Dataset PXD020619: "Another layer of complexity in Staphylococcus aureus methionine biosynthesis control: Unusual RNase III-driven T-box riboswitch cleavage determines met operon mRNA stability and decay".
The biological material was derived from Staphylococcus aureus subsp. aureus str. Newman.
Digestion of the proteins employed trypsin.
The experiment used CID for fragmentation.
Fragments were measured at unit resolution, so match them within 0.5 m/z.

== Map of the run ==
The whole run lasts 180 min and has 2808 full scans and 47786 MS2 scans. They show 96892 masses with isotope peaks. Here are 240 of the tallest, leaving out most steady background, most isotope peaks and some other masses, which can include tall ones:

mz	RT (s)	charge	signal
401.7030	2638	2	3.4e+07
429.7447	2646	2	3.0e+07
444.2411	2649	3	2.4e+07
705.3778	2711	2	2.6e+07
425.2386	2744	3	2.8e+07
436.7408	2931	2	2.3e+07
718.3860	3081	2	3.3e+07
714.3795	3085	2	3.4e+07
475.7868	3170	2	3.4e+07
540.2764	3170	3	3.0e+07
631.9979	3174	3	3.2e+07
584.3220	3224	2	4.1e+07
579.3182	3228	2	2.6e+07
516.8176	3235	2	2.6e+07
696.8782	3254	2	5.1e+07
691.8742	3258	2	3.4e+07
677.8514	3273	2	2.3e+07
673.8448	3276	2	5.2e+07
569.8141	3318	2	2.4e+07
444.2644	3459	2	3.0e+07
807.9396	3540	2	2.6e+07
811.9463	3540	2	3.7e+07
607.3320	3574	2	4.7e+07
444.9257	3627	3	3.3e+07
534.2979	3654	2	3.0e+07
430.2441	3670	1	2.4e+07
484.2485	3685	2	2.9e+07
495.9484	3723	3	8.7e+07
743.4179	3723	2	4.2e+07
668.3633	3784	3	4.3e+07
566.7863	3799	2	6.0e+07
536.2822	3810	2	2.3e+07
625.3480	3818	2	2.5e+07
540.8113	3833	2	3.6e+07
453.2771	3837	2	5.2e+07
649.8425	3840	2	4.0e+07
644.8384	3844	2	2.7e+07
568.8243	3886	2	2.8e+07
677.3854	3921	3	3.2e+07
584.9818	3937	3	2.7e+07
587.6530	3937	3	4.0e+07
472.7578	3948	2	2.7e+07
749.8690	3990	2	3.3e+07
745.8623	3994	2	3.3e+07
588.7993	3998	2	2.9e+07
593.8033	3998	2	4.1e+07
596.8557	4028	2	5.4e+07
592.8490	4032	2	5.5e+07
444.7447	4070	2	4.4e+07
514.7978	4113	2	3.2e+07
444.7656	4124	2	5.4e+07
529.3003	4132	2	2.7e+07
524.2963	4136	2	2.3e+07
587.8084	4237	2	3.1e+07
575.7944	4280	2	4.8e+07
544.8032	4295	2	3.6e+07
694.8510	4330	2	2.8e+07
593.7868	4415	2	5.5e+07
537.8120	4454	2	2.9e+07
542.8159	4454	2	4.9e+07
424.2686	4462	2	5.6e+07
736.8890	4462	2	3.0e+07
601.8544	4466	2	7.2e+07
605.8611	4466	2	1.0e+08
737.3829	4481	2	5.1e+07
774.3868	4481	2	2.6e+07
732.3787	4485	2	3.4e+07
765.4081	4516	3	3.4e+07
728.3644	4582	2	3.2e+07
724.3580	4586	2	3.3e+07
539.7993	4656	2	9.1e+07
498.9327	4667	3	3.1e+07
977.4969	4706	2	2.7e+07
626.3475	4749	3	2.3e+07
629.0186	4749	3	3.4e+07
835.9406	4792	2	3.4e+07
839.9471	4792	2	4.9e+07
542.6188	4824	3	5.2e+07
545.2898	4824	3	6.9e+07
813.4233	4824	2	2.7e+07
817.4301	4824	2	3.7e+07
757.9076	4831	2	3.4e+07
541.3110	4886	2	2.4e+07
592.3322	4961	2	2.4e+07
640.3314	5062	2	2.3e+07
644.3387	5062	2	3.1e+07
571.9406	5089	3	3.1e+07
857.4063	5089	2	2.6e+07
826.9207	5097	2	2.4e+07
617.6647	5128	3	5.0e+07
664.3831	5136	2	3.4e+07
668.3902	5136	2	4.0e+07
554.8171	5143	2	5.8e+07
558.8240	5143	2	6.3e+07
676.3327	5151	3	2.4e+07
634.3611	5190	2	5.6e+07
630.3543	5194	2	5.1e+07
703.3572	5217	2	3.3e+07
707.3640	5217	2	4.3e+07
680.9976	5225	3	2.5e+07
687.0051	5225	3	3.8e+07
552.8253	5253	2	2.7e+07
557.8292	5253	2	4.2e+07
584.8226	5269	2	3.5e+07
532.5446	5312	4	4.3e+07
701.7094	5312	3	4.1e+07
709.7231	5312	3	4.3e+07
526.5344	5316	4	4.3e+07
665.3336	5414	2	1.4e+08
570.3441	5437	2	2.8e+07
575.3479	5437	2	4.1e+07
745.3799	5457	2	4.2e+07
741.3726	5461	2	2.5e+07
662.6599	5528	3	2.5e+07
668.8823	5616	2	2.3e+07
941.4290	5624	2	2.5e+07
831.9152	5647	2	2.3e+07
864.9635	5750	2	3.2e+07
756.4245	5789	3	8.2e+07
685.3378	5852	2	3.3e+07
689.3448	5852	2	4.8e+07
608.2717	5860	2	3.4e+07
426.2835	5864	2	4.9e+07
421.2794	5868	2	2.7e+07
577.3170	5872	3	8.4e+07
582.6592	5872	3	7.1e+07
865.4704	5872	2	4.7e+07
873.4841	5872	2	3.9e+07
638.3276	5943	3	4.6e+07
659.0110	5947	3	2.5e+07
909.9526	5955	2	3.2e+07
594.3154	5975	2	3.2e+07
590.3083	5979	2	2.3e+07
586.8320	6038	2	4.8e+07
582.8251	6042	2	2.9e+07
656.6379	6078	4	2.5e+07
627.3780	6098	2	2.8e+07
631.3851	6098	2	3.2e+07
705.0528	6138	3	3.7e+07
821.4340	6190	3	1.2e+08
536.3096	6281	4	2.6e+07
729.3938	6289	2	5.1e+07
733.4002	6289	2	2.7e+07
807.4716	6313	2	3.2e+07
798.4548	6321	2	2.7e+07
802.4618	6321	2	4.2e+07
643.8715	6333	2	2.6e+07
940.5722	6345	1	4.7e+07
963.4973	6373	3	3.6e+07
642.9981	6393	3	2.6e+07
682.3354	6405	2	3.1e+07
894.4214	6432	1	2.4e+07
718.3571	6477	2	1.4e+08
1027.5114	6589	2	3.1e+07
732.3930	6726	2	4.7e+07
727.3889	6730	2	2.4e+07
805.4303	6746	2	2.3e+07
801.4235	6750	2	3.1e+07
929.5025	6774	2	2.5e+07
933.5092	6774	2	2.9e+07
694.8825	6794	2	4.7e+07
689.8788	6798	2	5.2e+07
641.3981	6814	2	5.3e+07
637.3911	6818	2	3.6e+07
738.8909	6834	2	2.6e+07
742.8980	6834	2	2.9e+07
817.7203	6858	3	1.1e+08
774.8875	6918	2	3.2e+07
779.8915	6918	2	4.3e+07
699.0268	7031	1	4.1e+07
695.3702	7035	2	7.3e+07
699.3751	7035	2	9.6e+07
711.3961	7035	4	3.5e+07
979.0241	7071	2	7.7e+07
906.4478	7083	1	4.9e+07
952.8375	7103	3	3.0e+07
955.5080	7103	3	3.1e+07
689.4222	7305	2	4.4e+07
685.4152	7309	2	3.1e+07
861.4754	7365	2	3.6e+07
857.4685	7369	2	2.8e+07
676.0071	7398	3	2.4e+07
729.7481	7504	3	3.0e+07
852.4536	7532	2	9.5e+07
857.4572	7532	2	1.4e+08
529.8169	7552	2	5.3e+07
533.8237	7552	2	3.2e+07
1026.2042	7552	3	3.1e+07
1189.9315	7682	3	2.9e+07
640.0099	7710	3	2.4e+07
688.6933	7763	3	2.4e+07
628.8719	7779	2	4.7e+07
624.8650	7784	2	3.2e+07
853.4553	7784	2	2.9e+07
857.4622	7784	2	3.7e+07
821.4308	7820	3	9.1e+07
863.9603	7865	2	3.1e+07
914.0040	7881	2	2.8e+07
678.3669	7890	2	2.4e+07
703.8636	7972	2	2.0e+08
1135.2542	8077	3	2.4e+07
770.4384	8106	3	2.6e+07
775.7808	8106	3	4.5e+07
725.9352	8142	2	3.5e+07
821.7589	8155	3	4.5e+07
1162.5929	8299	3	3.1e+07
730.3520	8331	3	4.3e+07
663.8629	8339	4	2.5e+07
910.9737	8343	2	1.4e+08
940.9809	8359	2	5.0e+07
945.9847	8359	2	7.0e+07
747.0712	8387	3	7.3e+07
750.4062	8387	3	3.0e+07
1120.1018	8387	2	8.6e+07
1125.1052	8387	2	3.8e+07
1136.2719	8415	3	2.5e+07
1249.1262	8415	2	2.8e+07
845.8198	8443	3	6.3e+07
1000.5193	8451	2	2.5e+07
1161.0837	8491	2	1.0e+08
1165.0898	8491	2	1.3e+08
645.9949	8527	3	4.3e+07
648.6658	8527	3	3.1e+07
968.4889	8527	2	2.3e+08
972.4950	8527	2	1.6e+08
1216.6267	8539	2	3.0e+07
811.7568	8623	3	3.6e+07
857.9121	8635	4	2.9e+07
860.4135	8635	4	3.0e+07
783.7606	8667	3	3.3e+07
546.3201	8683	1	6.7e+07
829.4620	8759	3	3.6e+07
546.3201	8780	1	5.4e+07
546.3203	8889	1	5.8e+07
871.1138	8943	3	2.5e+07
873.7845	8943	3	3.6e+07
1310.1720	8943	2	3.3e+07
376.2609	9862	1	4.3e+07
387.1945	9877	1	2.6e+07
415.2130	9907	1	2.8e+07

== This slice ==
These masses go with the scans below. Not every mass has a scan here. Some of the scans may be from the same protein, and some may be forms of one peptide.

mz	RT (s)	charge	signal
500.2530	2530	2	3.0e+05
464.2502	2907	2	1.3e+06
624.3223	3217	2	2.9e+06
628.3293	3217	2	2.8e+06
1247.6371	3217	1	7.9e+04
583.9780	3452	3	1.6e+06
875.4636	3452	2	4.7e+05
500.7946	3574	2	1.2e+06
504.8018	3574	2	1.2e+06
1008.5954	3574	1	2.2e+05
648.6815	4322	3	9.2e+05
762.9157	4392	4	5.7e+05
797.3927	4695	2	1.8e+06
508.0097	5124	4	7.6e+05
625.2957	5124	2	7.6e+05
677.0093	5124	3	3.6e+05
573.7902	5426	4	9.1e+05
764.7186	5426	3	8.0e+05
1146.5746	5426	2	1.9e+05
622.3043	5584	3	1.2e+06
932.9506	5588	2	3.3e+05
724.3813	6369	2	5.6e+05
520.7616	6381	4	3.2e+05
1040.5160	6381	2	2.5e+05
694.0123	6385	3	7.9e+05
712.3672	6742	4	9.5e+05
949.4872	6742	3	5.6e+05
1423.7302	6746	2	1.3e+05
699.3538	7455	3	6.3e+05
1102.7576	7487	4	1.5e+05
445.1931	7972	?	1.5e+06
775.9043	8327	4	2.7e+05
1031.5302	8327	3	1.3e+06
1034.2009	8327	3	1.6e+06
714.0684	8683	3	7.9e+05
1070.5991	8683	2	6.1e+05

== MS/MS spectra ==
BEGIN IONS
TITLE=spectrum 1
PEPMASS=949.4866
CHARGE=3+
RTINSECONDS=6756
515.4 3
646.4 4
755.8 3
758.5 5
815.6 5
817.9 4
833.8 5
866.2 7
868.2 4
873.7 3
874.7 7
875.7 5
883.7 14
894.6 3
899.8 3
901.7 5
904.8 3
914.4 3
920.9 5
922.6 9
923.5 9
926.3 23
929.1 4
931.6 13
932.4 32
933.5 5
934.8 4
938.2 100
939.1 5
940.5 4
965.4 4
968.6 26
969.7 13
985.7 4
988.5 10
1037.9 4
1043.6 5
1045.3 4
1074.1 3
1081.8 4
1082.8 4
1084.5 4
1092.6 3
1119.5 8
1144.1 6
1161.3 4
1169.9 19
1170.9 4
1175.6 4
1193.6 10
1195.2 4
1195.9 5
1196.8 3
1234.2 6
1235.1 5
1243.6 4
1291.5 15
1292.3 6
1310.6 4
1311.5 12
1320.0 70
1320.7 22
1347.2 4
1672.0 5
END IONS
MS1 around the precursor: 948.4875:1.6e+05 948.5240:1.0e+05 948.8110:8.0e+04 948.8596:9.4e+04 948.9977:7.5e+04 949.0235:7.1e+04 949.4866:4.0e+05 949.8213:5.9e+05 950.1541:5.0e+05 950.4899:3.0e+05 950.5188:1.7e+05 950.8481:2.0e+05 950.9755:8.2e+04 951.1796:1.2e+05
ID: AHGNETYVLLNNTSHNIPLGWFNVK(+8.01)
Confidence: confident
Alternatives: nothing close
Peak labels: y23 2+ (1320.0); y8 (968.6); y24 3+ (926.3); y20 2+ (1169.9); y22 2+ (1291.5); b16 2+ (883.7); y8 iso1 (969.7); b18 2+ or y17 2+ (988.5); y16-H2O 2+ (922.6); y21 2+ (1234.2); y6 (758.5); y9 (1081.8); y9 iso1 (1082.8); b9 (985.7); y4 (515.4)

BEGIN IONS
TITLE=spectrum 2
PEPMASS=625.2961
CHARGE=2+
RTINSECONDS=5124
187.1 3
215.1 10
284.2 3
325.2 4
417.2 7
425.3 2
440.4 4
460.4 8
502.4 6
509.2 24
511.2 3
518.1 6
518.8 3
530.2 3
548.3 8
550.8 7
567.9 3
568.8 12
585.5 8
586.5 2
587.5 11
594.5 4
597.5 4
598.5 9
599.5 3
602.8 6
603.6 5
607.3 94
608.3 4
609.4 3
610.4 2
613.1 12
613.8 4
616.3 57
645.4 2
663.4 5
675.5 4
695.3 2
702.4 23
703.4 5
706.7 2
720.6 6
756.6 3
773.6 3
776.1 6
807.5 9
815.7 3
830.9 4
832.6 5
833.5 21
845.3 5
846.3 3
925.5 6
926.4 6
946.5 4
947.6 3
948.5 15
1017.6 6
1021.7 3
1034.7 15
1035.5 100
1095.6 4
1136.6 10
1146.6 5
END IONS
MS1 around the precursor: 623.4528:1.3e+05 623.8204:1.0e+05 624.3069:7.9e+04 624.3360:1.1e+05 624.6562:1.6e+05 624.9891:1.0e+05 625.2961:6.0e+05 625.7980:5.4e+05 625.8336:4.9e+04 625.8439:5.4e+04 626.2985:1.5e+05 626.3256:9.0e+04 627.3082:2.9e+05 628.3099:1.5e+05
ID: LTSDMDFDGLK(+8.01)
Confidence: confident
Alternatives: nothing close
Peak labels: y9 (1035.5); precursor-H2O 2+ (616.3); y6 (702.4); y7 (833.5); y8 (948.5); y10 2+ (568.8); y5 (587.5); y10 (1136.6); b2 (215.1); b5 (548.3); b8 (925.5); y9-H2O (1017.6); y6 iso1 (703.4); b6 (663.4); y3 (325.2); b10 (1095.6); y4 (440.4); b3-H2O (284.2); b6-H2O (645.4)

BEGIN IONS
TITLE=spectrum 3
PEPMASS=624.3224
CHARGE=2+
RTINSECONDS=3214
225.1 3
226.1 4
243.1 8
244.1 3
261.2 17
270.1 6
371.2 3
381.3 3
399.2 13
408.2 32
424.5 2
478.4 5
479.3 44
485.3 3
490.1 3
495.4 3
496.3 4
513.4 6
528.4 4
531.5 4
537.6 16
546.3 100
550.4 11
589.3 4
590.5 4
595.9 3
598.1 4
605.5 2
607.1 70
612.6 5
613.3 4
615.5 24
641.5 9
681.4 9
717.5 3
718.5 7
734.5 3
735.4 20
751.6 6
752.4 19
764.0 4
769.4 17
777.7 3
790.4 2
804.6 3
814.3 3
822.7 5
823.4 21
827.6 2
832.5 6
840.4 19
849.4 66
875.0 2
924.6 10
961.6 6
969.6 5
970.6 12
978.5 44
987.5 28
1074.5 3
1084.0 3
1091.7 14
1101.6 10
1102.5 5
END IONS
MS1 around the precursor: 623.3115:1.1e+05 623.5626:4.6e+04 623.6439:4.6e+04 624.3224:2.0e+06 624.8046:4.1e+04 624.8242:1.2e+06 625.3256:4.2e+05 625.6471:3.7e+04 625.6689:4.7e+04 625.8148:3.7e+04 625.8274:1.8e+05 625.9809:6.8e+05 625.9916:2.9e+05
ID: GVLENQGAAFNK
Confidence: confident
Alternatives: nothing close
Peak labels: y10 2+ (546.3); y8 (849.4); y4 (479.3); y9 (978.5); y3 (408.2); b10 (987.5); precursor-H2O 2+ (615.5); b9-NH3 (823.4); y7 (735.4); b9 (840.4); b8-NH3 (752.4); y2 (261.2); b8 (769.4); y10 (1091.7); b4 (399.2); b10-NH3 (970.6); y5 (550.4); b11 (1101.6); b7-NH3 (681.4); b6 (641.5); y2-H2O (243.1); b3 (270.1); y8-NH3 (832.5); b5 (513.4); b11 iso1 (1102.5); b10-H2O (969.6); b5-NH3 (496.3); a6 (613.3); b4-H2O (381.3); y11 2+ (595.9); b5-H2O (495.4); y10-NH3 (1074.5); a4 (371.2); a5 (485.3)

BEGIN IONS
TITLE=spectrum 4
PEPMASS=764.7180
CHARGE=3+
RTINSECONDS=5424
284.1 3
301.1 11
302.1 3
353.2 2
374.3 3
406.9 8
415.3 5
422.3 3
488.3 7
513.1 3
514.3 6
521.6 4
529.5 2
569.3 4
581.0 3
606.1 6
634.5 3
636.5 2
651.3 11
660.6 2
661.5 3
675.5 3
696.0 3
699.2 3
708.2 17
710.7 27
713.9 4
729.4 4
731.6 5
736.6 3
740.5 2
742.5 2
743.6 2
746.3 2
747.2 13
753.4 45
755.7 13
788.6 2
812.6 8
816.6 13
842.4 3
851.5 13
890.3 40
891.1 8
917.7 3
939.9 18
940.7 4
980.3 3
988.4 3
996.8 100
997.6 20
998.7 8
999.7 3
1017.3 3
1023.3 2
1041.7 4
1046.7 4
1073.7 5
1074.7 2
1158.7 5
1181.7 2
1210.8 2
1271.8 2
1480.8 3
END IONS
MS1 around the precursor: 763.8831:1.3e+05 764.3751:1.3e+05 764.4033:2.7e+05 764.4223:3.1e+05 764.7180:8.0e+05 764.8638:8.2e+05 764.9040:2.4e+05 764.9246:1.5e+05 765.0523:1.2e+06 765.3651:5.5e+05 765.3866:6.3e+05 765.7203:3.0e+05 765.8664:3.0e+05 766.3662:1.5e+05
ID: YHNVFGIAAYDNDPLREGIK
Confidence: confident
Alternatives: nothing close
Peak labels: y18 2+ (996.8); y16 2+ (890.3); y17 2+ (939.9); y15 2+ (816.6); y11-H2O 2+ (651.3); b2 (301.1); y7 (812.6); y7 2+ (406.9); b4 (514.3); b19 2+ (1073.7); b3 (415.3); y9 (1041.7); y12 2+ (696.0); b13 (1480.8); b18 2+ (1017.3); y11 2+ (660.6)

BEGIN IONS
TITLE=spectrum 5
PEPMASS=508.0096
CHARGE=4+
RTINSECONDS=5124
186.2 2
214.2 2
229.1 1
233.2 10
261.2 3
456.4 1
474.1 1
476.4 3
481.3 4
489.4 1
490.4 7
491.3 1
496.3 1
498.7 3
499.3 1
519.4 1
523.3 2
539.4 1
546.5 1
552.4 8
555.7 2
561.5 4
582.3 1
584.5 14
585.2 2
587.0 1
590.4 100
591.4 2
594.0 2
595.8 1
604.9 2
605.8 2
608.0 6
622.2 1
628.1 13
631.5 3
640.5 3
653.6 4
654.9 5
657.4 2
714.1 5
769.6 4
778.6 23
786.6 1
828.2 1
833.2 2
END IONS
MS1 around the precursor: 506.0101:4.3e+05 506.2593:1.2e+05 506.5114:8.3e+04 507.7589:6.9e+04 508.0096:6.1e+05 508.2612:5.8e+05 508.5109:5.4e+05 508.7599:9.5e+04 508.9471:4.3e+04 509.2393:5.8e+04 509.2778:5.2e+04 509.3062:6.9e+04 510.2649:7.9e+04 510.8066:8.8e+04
ID: FINVEIVHTHDYASFAR(+10.01)
Confidence: confident
Alternatives: nothing close
Peak labels: y15 3+ (590.4); y13 2+ (778.6); y15-H2O 3+ (584.5); y16 3+ (628.1); a2 (233.2); y4 (490.4); y10 2+ (608.0); y12 2+ (714.1); y13-H2O 2+ (769.6); b11 2+ (653.6); y5 (561.5); b2 (261.2); y11 2+ (657.4); y4 iso1 (491.3)

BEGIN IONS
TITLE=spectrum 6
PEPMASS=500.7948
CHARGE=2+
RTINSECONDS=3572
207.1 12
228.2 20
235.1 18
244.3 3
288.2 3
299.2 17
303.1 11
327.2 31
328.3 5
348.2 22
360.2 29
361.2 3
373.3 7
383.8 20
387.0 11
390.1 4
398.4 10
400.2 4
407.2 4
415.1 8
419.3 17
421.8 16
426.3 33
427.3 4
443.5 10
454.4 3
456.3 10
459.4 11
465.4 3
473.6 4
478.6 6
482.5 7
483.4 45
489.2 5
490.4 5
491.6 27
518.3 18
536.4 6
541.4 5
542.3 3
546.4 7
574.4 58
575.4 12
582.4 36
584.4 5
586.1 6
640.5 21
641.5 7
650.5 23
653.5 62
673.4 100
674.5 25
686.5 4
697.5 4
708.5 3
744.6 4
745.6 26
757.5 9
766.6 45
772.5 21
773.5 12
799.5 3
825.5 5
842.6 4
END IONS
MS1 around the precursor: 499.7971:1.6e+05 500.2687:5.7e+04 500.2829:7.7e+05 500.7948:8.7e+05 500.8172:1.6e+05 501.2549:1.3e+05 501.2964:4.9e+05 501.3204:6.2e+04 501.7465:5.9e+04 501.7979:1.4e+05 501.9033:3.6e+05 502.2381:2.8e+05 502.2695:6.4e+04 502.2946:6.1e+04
ID: AYLAVPAAPK
Confidence: confident
Alternatives: nothing close
Peak labels: y7 (653.5); y5 (483.4); y8 (766.6); y6 (582.4); y7 2+ (327.2); b3 (348.2); y8 2+ (383.8); b5 (518.3); b2 (235.1); b4 (419.3); b8 (757.5); a5 (490.4); b7 (686.5); y2 (244.3)

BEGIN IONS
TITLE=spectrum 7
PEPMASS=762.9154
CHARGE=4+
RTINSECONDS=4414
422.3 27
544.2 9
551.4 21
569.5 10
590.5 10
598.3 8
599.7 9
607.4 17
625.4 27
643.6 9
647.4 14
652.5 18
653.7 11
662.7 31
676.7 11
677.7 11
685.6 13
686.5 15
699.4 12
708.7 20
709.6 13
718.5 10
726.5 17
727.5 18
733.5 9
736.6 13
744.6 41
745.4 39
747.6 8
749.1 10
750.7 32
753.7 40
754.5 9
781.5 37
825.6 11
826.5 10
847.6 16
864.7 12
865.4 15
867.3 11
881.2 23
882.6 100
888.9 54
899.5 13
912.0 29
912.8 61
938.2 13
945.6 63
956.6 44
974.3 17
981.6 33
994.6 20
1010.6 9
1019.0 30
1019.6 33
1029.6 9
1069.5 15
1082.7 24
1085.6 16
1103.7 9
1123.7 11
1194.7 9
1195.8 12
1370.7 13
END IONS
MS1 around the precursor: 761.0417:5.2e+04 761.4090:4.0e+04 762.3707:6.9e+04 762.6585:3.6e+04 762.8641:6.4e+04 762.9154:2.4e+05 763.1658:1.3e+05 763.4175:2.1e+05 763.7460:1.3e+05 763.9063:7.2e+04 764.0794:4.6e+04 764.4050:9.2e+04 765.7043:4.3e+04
ID: unidentified

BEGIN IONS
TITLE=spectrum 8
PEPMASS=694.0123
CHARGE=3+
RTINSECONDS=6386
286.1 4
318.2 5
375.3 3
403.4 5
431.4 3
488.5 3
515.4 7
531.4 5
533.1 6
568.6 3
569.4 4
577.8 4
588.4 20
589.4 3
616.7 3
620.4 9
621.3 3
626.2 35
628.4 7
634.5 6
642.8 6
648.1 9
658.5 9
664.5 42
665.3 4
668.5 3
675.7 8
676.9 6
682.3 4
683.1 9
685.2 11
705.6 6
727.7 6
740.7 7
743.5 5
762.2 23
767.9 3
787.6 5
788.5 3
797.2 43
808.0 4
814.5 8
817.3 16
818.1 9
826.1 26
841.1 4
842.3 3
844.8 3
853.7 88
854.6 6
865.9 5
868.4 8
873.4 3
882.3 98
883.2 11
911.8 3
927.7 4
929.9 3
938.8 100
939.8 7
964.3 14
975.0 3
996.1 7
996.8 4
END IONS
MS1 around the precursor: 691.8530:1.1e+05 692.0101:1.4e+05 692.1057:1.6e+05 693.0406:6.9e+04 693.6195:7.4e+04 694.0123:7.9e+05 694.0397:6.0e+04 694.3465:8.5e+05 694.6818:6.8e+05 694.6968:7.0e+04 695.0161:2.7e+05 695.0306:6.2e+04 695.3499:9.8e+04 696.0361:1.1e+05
ID: YLK(+8.01)DHHFDNVSDIIGLDA
Confidence: confident
Alternatives: nothing close
Peak labels: b16 2+ (938.8); b15 2+ (882.3); b14 2+ (853.7); b13 2+ (797.2); b17 3+ (664.5); b16 3+ (626.2); b15 3+ (588.4); b11 2+ (683.1); b17 2+ (996.1); y3 (318.2); y4 (375.3)

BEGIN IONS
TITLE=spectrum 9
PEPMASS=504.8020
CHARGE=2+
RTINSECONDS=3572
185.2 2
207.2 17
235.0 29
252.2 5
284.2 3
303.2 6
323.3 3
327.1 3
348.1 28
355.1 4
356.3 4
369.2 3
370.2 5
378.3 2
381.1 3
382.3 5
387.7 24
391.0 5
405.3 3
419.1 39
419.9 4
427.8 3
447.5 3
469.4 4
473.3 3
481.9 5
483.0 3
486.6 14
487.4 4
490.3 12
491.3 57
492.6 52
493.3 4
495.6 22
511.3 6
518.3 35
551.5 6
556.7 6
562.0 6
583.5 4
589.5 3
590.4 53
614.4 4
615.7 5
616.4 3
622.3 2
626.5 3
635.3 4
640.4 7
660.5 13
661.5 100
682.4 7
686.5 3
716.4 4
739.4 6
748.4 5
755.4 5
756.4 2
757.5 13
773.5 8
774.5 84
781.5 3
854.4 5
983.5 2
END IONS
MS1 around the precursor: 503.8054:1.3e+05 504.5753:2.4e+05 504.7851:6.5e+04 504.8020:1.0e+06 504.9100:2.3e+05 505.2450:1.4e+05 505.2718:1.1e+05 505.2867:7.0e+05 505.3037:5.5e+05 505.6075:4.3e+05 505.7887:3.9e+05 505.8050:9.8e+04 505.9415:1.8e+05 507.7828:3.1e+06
Against scan 6, this peptide measures about 8.01 Da heavier. Shared peaks include scan 6's b2, b3, b4, b5, b7 and b8. Shifted by that mass: that scan's y2 to 252.2, y5 to 491.3, y6 to 590.4, y7 to 661.5, y8 to 774.5.
ID: AYLAVPAAPK(+8.01)
Confidence: confident
Alternatives: nothing close
Peak labels: y7 (661.5); y8 (774.5); y5 (491.3); y6 (590.4); b4 (419.1); b5 (518.3); b2 (235.0); b3 (348.1); y8 2+ (387.7); precursor-H2O 2+ (495.6); a2 (207.2); b8 (757.5); a5 (490.3); b8-H2O (739.4); y2 (252.2); b9 (854.4); y5-H2O (473.3); b7 (686.5); y3 (323.3)

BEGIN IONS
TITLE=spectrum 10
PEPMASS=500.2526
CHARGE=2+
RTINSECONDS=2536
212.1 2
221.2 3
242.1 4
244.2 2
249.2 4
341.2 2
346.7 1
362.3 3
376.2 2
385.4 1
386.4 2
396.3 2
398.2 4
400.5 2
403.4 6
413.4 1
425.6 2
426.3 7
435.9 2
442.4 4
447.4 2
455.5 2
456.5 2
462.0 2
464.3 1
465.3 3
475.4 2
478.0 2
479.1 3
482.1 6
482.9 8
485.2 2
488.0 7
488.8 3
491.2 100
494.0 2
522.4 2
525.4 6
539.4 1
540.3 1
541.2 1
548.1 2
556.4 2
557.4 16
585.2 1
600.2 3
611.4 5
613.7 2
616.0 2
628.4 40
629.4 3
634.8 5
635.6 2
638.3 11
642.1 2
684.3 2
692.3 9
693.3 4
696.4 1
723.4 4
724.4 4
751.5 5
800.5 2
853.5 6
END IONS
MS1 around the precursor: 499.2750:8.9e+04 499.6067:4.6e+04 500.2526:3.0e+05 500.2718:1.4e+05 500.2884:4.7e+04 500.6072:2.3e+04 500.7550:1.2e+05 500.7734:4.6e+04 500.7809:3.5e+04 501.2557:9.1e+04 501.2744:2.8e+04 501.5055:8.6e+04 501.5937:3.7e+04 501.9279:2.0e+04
ID: QAGWDTVSK(+8.01)
Confidence: confident
Alternatives: nothing close
Peak labels: precursor-H2O 2+ (491.2); y5 (557.4); b4-NH3 (426.3); y8-H2O (853.5); y2 (242.1); y4 (442.4); y7 (800.5); y3 (341.2)

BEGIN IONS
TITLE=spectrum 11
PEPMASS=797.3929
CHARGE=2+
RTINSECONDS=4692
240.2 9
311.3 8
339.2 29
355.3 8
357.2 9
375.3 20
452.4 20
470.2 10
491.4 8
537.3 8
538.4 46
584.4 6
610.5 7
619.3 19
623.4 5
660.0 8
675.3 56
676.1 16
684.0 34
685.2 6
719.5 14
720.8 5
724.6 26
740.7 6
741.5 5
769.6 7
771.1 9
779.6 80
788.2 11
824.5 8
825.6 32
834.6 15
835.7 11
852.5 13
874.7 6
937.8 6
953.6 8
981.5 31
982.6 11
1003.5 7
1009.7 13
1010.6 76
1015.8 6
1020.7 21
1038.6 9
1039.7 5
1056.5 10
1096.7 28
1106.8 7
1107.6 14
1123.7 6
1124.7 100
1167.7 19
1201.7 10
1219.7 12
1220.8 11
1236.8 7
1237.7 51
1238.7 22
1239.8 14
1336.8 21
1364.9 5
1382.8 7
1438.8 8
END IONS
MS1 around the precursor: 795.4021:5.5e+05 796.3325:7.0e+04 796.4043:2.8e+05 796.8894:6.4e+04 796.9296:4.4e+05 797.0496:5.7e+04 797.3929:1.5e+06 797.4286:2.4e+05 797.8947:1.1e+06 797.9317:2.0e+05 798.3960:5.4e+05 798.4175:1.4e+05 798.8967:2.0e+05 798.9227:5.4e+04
ID: EQVINGQTWYYGK(+8.01)
Confidence: confident
Alternatives: nothing close
Peak labels: y9 (1124.7); y8 (1010.6); y10 (1237.7); y4 (538.4); y6 (825.6); b3-H2O (339.2); y5 (724.6); y10 iso1 (1238.7); y11 (1336.8); y3 (375.3); b4-H2O (452.4); y10 2+ (619.3); y9-NH3 (1107.6); b8-H2O (852.5); b10 (1219.7); b10 iso1 (1220.8); b10-H2O (1201.7); b4 (470.2); b9 (1056.5); b3 (357.2); b2-H2O (240.2); b9-H2O (1038.6); y7 (953.6); y11-H2O 2+ (660.0); b7 (769.6); y9-H2O (1106.8); b11 (1382.8); b5 (584.4); b6-H2O (623.4)

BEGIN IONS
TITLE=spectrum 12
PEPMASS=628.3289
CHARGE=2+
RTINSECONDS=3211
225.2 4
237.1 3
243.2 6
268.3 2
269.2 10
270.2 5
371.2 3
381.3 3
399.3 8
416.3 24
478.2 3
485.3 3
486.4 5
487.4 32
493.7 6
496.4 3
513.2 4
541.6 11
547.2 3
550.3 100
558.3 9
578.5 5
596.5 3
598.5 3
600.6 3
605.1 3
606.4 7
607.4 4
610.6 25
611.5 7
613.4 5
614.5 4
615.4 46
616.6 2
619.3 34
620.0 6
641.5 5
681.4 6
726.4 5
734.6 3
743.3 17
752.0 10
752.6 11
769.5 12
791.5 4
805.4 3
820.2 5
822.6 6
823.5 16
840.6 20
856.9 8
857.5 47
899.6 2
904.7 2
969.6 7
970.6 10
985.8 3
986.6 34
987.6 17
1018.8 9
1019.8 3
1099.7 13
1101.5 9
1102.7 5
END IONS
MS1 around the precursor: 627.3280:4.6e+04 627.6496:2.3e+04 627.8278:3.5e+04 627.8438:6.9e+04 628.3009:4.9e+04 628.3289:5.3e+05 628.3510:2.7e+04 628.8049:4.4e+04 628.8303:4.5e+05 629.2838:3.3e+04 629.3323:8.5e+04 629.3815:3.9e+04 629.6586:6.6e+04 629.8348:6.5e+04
Relative to scan 3, this peptide measures about 8.01 Da heavier. The peaks in common include that scan's b6, b8, b9, b10 and b11. Shifted by that mass: that scan's y2 to 269.2, y3 to 416.3, y4 to 487.4, y5 to 558.3, y7 to 743.3.
ID: GVLENQGAAFNK(+8.01)
Confidence: confident
Alternatives: nothing close
Peak labels: y10 2+ (550.3); y8 (857.5); y6 (615.4); y9 (986.6); precursor-H2O 2+ (619.3); y4 (487.4); y3 (416.3); b9 (840.6); y7 (743.3); b10 (987.6); b9-NH3 (823.5); y10 (1099.7); b8 (769.5); b10-NH3 (970.6); y2 (269.2); b11 (1101.5); y5 (558.3); b7-NH3 (681.4); b6 (641.5); b11 iso1 (1102.7); y7-NH3 (726.4); b5-NH3 (496.4); b4-H2O (381.3); y6 iso1 (616.6)

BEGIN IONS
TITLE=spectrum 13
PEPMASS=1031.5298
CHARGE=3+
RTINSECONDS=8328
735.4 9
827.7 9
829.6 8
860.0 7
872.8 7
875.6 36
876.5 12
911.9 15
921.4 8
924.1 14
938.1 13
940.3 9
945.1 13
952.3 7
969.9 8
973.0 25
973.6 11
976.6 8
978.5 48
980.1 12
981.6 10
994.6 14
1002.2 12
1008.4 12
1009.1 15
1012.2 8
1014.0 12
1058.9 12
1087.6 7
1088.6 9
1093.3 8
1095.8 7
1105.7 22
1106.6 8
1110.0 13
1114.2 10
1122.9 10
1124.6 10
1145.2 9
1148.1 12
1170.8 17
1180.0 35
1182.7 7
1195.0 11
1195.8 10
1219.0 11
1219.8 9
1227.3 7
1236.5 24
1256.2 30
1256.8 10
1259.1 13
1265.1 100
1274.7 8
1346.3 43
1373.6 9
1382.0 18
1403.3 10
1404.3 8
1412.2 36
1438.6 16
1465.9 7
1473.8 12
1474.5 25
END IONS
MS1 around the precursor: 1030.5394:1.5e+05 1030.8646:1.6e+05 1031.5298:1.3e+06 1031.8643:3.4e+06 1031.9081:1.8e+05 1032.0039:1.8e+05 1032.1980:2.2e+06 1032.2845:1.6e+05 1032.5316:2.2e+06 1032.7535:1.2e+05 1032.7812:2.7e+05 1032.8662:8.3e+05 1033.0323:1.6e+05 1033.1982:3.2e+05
ID: AAQMYGINEVYLISHALLETGNGTSQLAK
Confidence: confident
Alternatives: nothing close
Peak labels: y24 2+ (1265.1); b9 (978.5); y25 2+ (1346.3); y26 2+ (1412.2); y9 (875.6); y22 2+ (1180.0); y23 2+ (1236.5); y11 (1105.7); b26 2+ (1382.0); b27 2+ (1438.6); b18 2+ (994.6); b17 2+ (938.1); b20 2+ (1110.0); y9 iso1 (876.5); b28 2+ (1473.8); y21 2+ (1122.9); b7 (735.4); y11-NH3 (1088.6); y10 (976.6); y11 iso1 (1106.6); y23-H2O 2+ (1227.3); y11-H2O (1087.6)

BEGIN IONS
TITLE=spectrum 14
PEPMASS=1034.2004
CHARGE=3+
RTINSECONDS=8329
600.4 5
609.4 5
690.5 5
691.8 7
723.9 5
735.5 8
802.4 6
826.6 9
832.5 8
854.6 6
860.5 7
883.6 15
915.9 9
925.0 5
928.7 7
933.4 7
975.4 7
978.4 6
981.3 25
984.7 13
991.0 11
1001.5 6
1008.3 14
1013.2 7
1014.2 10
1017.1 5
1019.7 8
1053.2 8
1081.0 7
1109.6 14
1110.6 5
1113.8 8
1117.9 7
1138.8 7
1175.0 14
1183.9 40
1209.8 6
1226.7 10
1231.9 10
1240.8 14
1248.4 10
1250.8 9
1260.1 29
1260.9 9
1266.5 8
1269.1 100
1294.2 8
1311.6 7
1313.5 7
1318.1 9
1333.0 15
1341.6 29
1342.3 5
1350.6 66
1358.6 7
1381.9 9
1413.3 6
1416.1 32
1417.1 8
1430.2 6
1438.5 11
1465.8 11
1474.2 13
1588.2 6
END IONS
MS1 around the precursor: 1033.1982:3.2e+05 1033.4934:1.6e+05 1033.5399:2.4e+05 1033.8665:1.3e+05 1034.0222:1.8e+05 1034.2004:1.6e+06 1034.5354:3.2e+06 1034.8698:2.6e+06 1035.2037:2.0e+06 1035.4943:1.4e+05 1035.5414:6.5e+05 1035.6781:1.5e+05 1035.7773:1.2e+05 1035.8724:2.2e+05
Against scan 13, this peptide measures about 8.01 Da heavier. Shared peaks include that scan's b7, b20 2+, b26 2+, b27 2+ and b28 2+. Shifted by that mass, divided by the ion's charge: that scan's y9 to 883.6, y10 to 984.7, y11 to 1113.8, y22 2+ to 1183.9, y24 2+ to 1269.1.
ID: AAQMYGINEVYLISHALLETGNGTSQLAK(+8.01)
Confidence: confident
Alternatives: nothing close
Peak labels: y24 2+ (1269.1); y25 2+ (1350.6); y22 2+ (1183.9); y26 2+ (1416.1); y9 (883.6); y22-H2O 2+ (1175.0); b20 2+ (1109.6); y10 (984.7); b28 2+ (1474.2); b27 2+ (1438.5); y12 (1226.7); y8 (826.6); b25 2+ (1318.1); b26 2+ (1381.9); b8-NH3 (832.5); y11 (1113.8); b7 (735.5); y12-NH3 (1209.8)

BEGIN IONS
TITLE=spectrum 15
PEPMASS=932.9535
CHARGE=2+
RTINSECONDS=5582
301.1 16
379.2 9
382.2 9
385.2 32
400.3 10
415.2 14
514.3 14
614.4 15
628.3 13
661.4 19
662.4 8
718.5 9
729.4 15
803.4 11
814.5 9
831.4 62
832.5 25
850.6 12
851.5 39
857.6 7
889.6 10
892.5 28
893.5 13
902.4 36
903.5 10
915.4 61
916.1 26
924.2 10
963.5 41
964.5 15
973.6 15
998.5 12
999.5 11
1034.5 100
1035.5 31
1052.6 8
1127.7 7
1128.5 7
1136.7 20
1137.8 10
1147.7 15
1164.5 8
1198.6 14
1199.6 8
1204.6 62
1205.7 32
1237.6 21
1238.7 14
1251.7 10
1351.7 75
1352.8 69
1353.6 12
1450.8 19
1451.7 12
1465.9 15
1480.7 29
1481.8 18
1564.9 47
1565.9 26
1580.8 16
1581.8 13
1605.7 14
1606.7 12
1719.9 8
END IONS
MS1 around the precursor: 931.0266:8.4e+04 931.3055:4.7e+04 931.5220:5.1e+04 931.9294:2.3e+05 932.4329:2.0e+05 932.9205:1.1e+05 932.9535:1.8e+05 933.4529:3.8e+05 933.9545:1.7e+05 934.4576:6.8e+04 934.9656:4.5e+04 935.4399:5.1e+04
Compared with scan 4, the neutral mass is about 427.24 Da lighter. Shared peaks include scan 4's b2, b3, b4 and b13. Shifted by that mass: that scan's y7 to 385.2 (y3 here), y9 to 614.4 (y5 here).
ID: YHNVFGIAAYDNDPLR
Confidence: confident
Alternatives: nothing close
Peak labels: y9 (1034.5); y12 (1351.7); y12 iso1 (1352.8); b7 (831.4); y11 (1204.6); y14 (1564.9); y8 (963.5); y15 2+ (851.5); b8 (902.4); y3 (385.2); y11 iso1 (1205.7); y9 iso1 (1035.5); b13 (1480.7); y7 (892.5); y14 iso1 (1565.9); b7 iso1 (832.5); b10 (1136.7); y13 (1450.8); b5 (661.4); b13 iso1 (1481.8); b2 (301.1); y6 (729.4); y8 iso1 (964.5); y5 (614.4); y10 (1147.7); b9 (973.6); b3 (415.2); b4 (514.3); y7 iso1 (893.5); y13 iso1 (1451.7); a7 (803.4); precursor-H2O 2+ (924.2); b11 (1251.7); b8 iso1 (903.5); b10 iso1 (1137.8); b6 (718.5); b7-NH3 (814.5); b5 iso1 (662.4)

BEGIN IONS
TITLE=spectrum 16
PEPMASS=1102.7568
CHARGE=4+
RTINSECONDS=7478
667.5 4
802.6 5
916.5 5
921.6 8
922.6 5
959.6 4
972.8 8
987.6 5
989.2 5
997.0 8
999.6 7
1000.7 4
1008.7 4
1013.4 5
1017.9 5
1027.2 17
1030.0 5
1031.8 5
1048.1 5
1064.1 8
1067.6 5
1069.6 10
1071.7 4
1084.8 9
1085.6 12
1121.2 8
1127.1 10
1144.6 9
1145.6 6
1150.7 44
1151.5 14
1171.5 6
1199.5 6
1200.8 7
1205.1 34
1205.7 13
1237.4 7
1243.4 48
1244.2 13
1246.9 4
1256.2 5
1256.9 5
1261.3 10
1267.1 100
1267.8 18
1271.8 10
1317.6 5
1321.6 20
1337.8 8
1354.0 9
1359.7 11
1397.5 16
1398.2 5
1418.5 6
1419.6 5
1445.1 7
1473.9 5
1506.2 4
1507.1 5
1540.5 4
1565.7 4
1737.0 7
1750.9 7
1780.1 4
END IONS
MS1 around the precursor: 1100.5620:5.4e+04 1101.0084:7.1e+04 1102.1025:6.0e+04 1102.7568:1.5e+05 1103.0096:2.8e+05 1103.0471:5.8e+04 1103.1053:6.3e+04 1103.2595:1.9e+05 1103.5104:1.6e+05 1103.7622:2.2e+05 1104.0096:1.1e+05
ID: SMNNYADYAATQLQYYGLK(+8.01)PDSAEYDGNGTVWTHYAVSK(+8.01)
Confidence: confident
Alternatives: nothing close
Peak labels: y34 3+ (1267.1); y33 3+ (1243.4); y31 3+ (1150.7); y32 3+ (1205.1); y35 3+ (1321.6); y27 3+ (1027.2); y37 3+ (1397.5); b20 2+ (1151.5); y36 3+ (1359.7); y30 3+ (1127.1); y28 3+ (1069.6); y24 2+ (1337.8); y18 2+ (997.0); y8 (999.6); b9-NH3 (1013.4); y23 2+ (1256.2); y8 iso1 (1000.7)

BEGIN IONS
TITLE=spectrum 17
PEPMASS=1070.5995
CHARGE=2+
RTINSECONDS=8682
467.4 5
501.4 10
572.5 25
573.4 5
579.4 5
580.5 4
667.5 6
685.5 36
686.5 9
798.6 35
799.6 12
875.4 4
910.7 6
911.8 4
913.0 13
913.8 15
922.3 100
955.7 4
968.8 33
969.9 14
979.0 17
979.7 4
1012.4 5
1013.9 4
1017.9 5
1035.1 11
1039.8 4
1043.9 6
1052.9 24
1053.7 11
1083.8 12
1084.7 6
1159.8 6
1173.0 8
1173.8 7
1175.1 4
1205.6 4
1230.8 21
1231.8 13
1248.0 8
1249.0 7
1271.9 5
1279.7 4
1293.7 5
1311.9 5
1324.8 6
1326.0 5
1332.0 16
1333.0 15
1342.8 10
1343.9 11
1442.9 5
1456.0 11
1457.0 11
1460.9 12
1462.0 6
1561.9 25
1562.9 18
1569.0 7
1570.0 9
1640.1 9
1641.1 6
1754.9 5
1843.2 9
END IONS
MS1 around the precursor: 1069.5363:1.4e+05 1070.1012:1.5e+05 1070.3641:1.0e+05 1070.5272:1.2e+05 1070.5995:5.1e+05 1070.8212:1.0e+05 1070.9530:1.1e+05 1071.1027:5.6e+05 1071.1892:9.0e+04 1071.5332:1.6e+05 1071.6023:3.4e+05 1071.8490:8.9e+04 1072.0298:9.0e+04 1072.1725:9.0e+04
ID: ALLPAITETFDGIILANTTR(+10.01)
Confidence: confident
Alternatives: nothing close
Peak labels: y17 2+ (922.3); y6 (685.5); y7 (798.6); y9 (968.8); y5 (572.5); y14 (1561.9); y11 (1230.8); y14 iso1 (1562.9); y18 2+ (979.0); y12 (1332.0); y12 iso1 (1333.0); y9 iso1 (969.9); y11 iso1 (1231.8); y7 iso1 (799.6); y10 (1083.8); y13 (1460.9); b14 iso1 (1457.0); b14 (1456.0); y19 2+ (1035.1); b13 iso1 (1343.9); y4 (501.4); b13 (1342.8); y6 iso1 (686.5); b16 (1640.1); y17 (1843.2); b15 (1569.0); y10 iso1 (1084.7); y13 iso1 (1462.0); b9 (910.7); b16 iso1 (1641.1); y6-H2O (667.5); b13-H2O (1324.8); y5 iso1 (573.4); b6 (579.4); y13-H2O (1442.9); b13-H2O iso1 (1326.0); b10-H2O (1039.8)

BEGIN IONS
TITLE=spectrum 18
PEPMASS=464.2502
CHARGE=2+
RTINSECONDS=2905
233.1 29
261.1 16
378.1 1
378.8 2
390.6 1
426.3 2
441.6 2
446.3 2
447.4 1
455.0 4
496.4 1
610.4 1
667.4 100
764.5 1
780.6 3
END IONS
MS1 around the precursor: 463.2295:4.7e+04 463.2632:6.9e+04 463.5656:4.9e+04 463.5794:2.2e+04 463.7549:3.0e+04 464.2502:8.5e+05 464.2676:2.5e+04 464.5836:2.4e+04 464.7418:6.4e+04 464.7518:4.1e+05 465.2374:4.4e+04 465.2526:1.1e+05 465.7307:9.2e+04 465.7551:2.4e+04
ID: FIGNSYVK
Confidence: confident
Alternatives: nothing close
Peak labels: y6 (667.4); a2 (233.1); b2 (261.1); precursor-H2O 2+ (455.0); y7 (780.6)

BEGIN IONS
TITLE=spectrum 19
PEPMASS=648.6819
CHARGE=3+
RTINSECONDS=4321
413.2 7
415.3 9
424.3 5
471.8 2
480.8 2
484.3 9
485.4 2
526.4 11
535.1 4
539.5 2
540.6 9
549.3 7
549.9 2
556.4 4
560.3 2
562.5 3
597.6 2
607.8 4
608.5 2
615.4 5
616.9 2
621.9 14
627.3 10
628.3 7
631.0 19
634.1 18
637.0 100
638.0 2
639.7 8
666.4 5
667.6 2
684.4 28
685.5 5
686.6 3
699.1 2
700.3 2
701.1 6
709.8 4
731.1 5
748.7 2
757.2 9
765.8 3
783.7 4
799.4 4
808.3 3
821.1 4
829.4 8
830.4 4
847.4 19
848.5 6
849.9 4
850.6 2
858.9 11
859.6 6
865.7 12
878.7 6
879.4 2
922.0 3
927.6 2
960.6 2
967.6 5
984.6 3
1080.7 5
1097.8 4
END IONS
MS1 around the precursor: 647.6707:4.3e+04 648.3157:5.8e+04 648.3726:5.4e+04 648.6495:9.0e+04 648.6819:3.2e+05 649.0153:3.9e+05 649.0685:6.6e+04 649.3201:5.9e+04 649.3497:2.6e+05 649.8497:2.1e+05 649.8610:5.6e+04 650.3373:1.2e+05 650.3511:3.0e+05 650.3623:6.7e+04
ID: QVSVGK(+8.01)DVYLYGTINNR(+10.01)
Confidence: confident
Alternatives: nothing close
Peak labels: y6 (684.4); y7 (847.4); b11 2+ (631.0); b11-H2O 2+ (621.9); y4 (526.4); y15 2+ (858.9); y5 (627.3); b10-H2O 2+ (540.6); y7-H2O (829.4); y3 (413.2); y7 iso1 (848.5); y6 iso1 (685.5); b10 (1097.8); b9 (984.6); y8 (960.6); y8 2+ (480.8)

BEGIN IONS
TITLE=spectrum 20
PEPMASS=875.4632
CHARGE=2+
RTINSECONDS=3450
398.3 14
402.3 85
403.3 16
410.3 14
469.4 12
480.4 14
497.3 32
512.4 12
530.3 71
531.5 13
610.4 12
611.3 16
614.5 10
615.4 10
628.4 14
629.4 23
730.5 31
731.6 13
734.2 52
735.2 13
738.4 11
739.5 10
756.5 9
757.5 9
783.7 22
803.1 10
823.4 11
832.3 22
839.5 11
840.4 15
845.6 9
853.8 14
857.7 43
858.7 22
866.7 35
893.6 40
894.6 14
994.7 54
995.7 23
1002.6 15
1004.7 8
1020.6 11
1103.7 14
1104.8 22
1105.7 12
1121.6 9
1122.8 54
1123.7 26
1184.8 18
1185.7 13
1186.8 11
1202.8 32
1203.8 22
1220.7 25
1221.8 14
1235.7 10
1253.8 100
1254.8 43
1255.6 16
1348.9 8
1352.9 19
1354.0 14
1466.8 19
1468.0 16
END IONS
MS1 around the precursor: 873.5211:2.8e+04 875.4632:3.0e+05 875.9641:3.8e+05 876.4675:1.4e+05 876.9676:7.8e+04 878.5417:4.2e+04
ID: SPVNVMQTYTVKPGTK
Confidence: confident
Alternatives: nothing close
Peak labels: y11 (1253.8); y4 (402.3); y5 (530.3); y10 (1122.8); y9 (994.7); y13 2+ (734.2); y11 iso1 (1254.8); y8 (893.6); precursor-H2O 2+ (866.7); b5 (497.3); y7 (730.5); y10 iso1 (1123.7); b11 (1220.7); y9 iso1 (995.7); y6 (629.4); y14 2+ (783.7); y15 2+ (832.3); y13 (1466.8); y12 (1352.9); b6-NH3 (611.3); y4 iso1 (403.3); y13 iso1 (1468.0); b9-H2O (1002.6); b8-NH3 (840.4); b11 iso1 (1221.8); b4 (398.3); y8 iso1 (894.6); y12 iso1 (1354.0); b5-NH3 (480.4); b6 (628.4); y5 iso1 (531.5); y7 iso1 (731.6); a5 (469.4); b6-H2O (610.4); b9 (1020.6); b8-H2O (839.5); b7-H2O (738.4); y11-H2O (1235.7); b7 (756.5); b10 (1121.6); b12 (1348.9)

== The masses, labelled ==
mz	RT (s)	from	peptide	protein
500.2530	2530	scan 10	QAGWDTVSK(+8.01)	atl
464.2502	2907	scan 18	FIGNSYVK	atl
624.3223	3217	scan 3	GVLENQGAAFNK	atl
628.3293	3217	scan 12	GVLENQGAAFNK(+8.01)	atl
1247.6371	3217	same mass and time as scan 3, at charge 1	GVLENQGAAFNK	atl
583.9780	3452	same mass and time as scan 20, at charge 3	SPVNVMQTYTVKPGTK	atl
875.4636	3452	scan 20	SPVNVMQTYTVKPGTK	atl
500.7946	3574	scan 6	AYLAVPAAPK	atl
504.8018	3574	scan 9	AYLAVPAAPK(+8.01)	atl
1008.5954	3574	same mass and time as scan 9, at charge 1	AYLAVPAAPK(+8.01)	atl
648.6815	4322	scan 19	QVSVGK(+8.01)DVYLYGTINNR(+10.01)	atl
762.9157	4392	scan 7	unassigned	-
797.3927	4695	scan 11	EQVINGQTWYYGK(+8.01)	atl
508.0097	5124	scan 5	FINVEIVHTHDYASFAR(+10.01)	atl
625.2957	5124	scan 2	LTSDMDFDGLK(+8.01)	pyrD
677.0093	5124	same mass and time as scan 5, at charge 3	FINVEIVHTHDYASFAR(+10.01)	atl
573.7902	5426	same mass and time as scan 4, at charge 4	YHNVFGIAAYDNDPLREGIK	atl
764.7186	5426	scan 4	YHNVFGIAAYDNDPLREGIK	atl
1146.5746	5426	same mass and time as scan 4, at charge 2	YHNVFGIAAYDNDPLREGIK	atl
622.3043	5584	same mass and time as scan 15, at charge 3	YHNVFGIAAYDNDPLR	atl
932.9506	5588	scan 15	YHNVFGIAAYDNDPLR	atl
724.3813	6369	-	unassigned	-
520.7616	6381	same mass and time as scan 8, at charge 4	YLK(+8.01)DHHFDNVSDIIGLDA	pyrD
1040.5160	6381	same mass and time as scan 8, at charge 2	YLK(+8.01)DHHFDNVSDIIGLDA	pyrD
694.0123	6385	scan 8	YLK(+8.01)DHHFDNVSDIIGLDA	pyrD
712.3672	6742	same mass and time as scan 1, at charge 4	AHGNETYVLLNNTSHNIPLGWFNVK(+8.01)	atl
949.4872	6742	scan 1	AHGNETYVLLNNTSHNIPLGWFNVK(+8.01)	atl
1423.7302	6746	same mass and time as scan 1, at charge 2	AHGNETYVLLNNTSHNIPLGWFNVK(+8.01)	atl
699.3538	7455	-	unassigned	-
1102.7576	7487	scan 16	SMNNYADYAATQLQYYGLK(+8.01)PDSAEYDGNGTVWTHYAVSK(+8.01)	atl
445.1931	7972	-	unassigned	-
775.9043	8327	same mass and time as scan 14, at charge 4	AAQMYGINEVYLISHALLETGNGTSQLAK(+8.01)	atl
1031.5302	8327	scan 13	AAQMYGINEVYLISHALLETGNGTSQLAK	atl
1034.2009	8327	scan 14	AAQMYGINEVYLISHALLETGNGTSQLAK(+8.01)	atl
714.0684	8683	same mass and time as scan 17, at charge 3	ALLPAITETFDGIILANTTR(+10.01)	pyrD
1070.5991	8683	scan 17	ALLPAITETFDGIILANTTR(+10.01)	pyrD

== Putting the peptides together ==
- Scans 1, 3, 4, 5, 6, 9, 10, 11, 12, 13, 14, 15, 16, 18, 19 and 20: 13 peptides of Bifunctional autolysin (atl, P0C5Z8). These scans cover residues 319-374, 687-702, 754-763, 827-851, 905-921, 985-997, 1097-1137, 1154-1173, 1177-1185 and 1193-1200 of its 1255 residues.
- Scans 2, 8 and 17: 3 peptides of Dihydroorotate dehydrogenase (quinone) (pyrD, A0A0H3KAP8). These scans cover residues 218-248 and 337-354 of its 354 residues.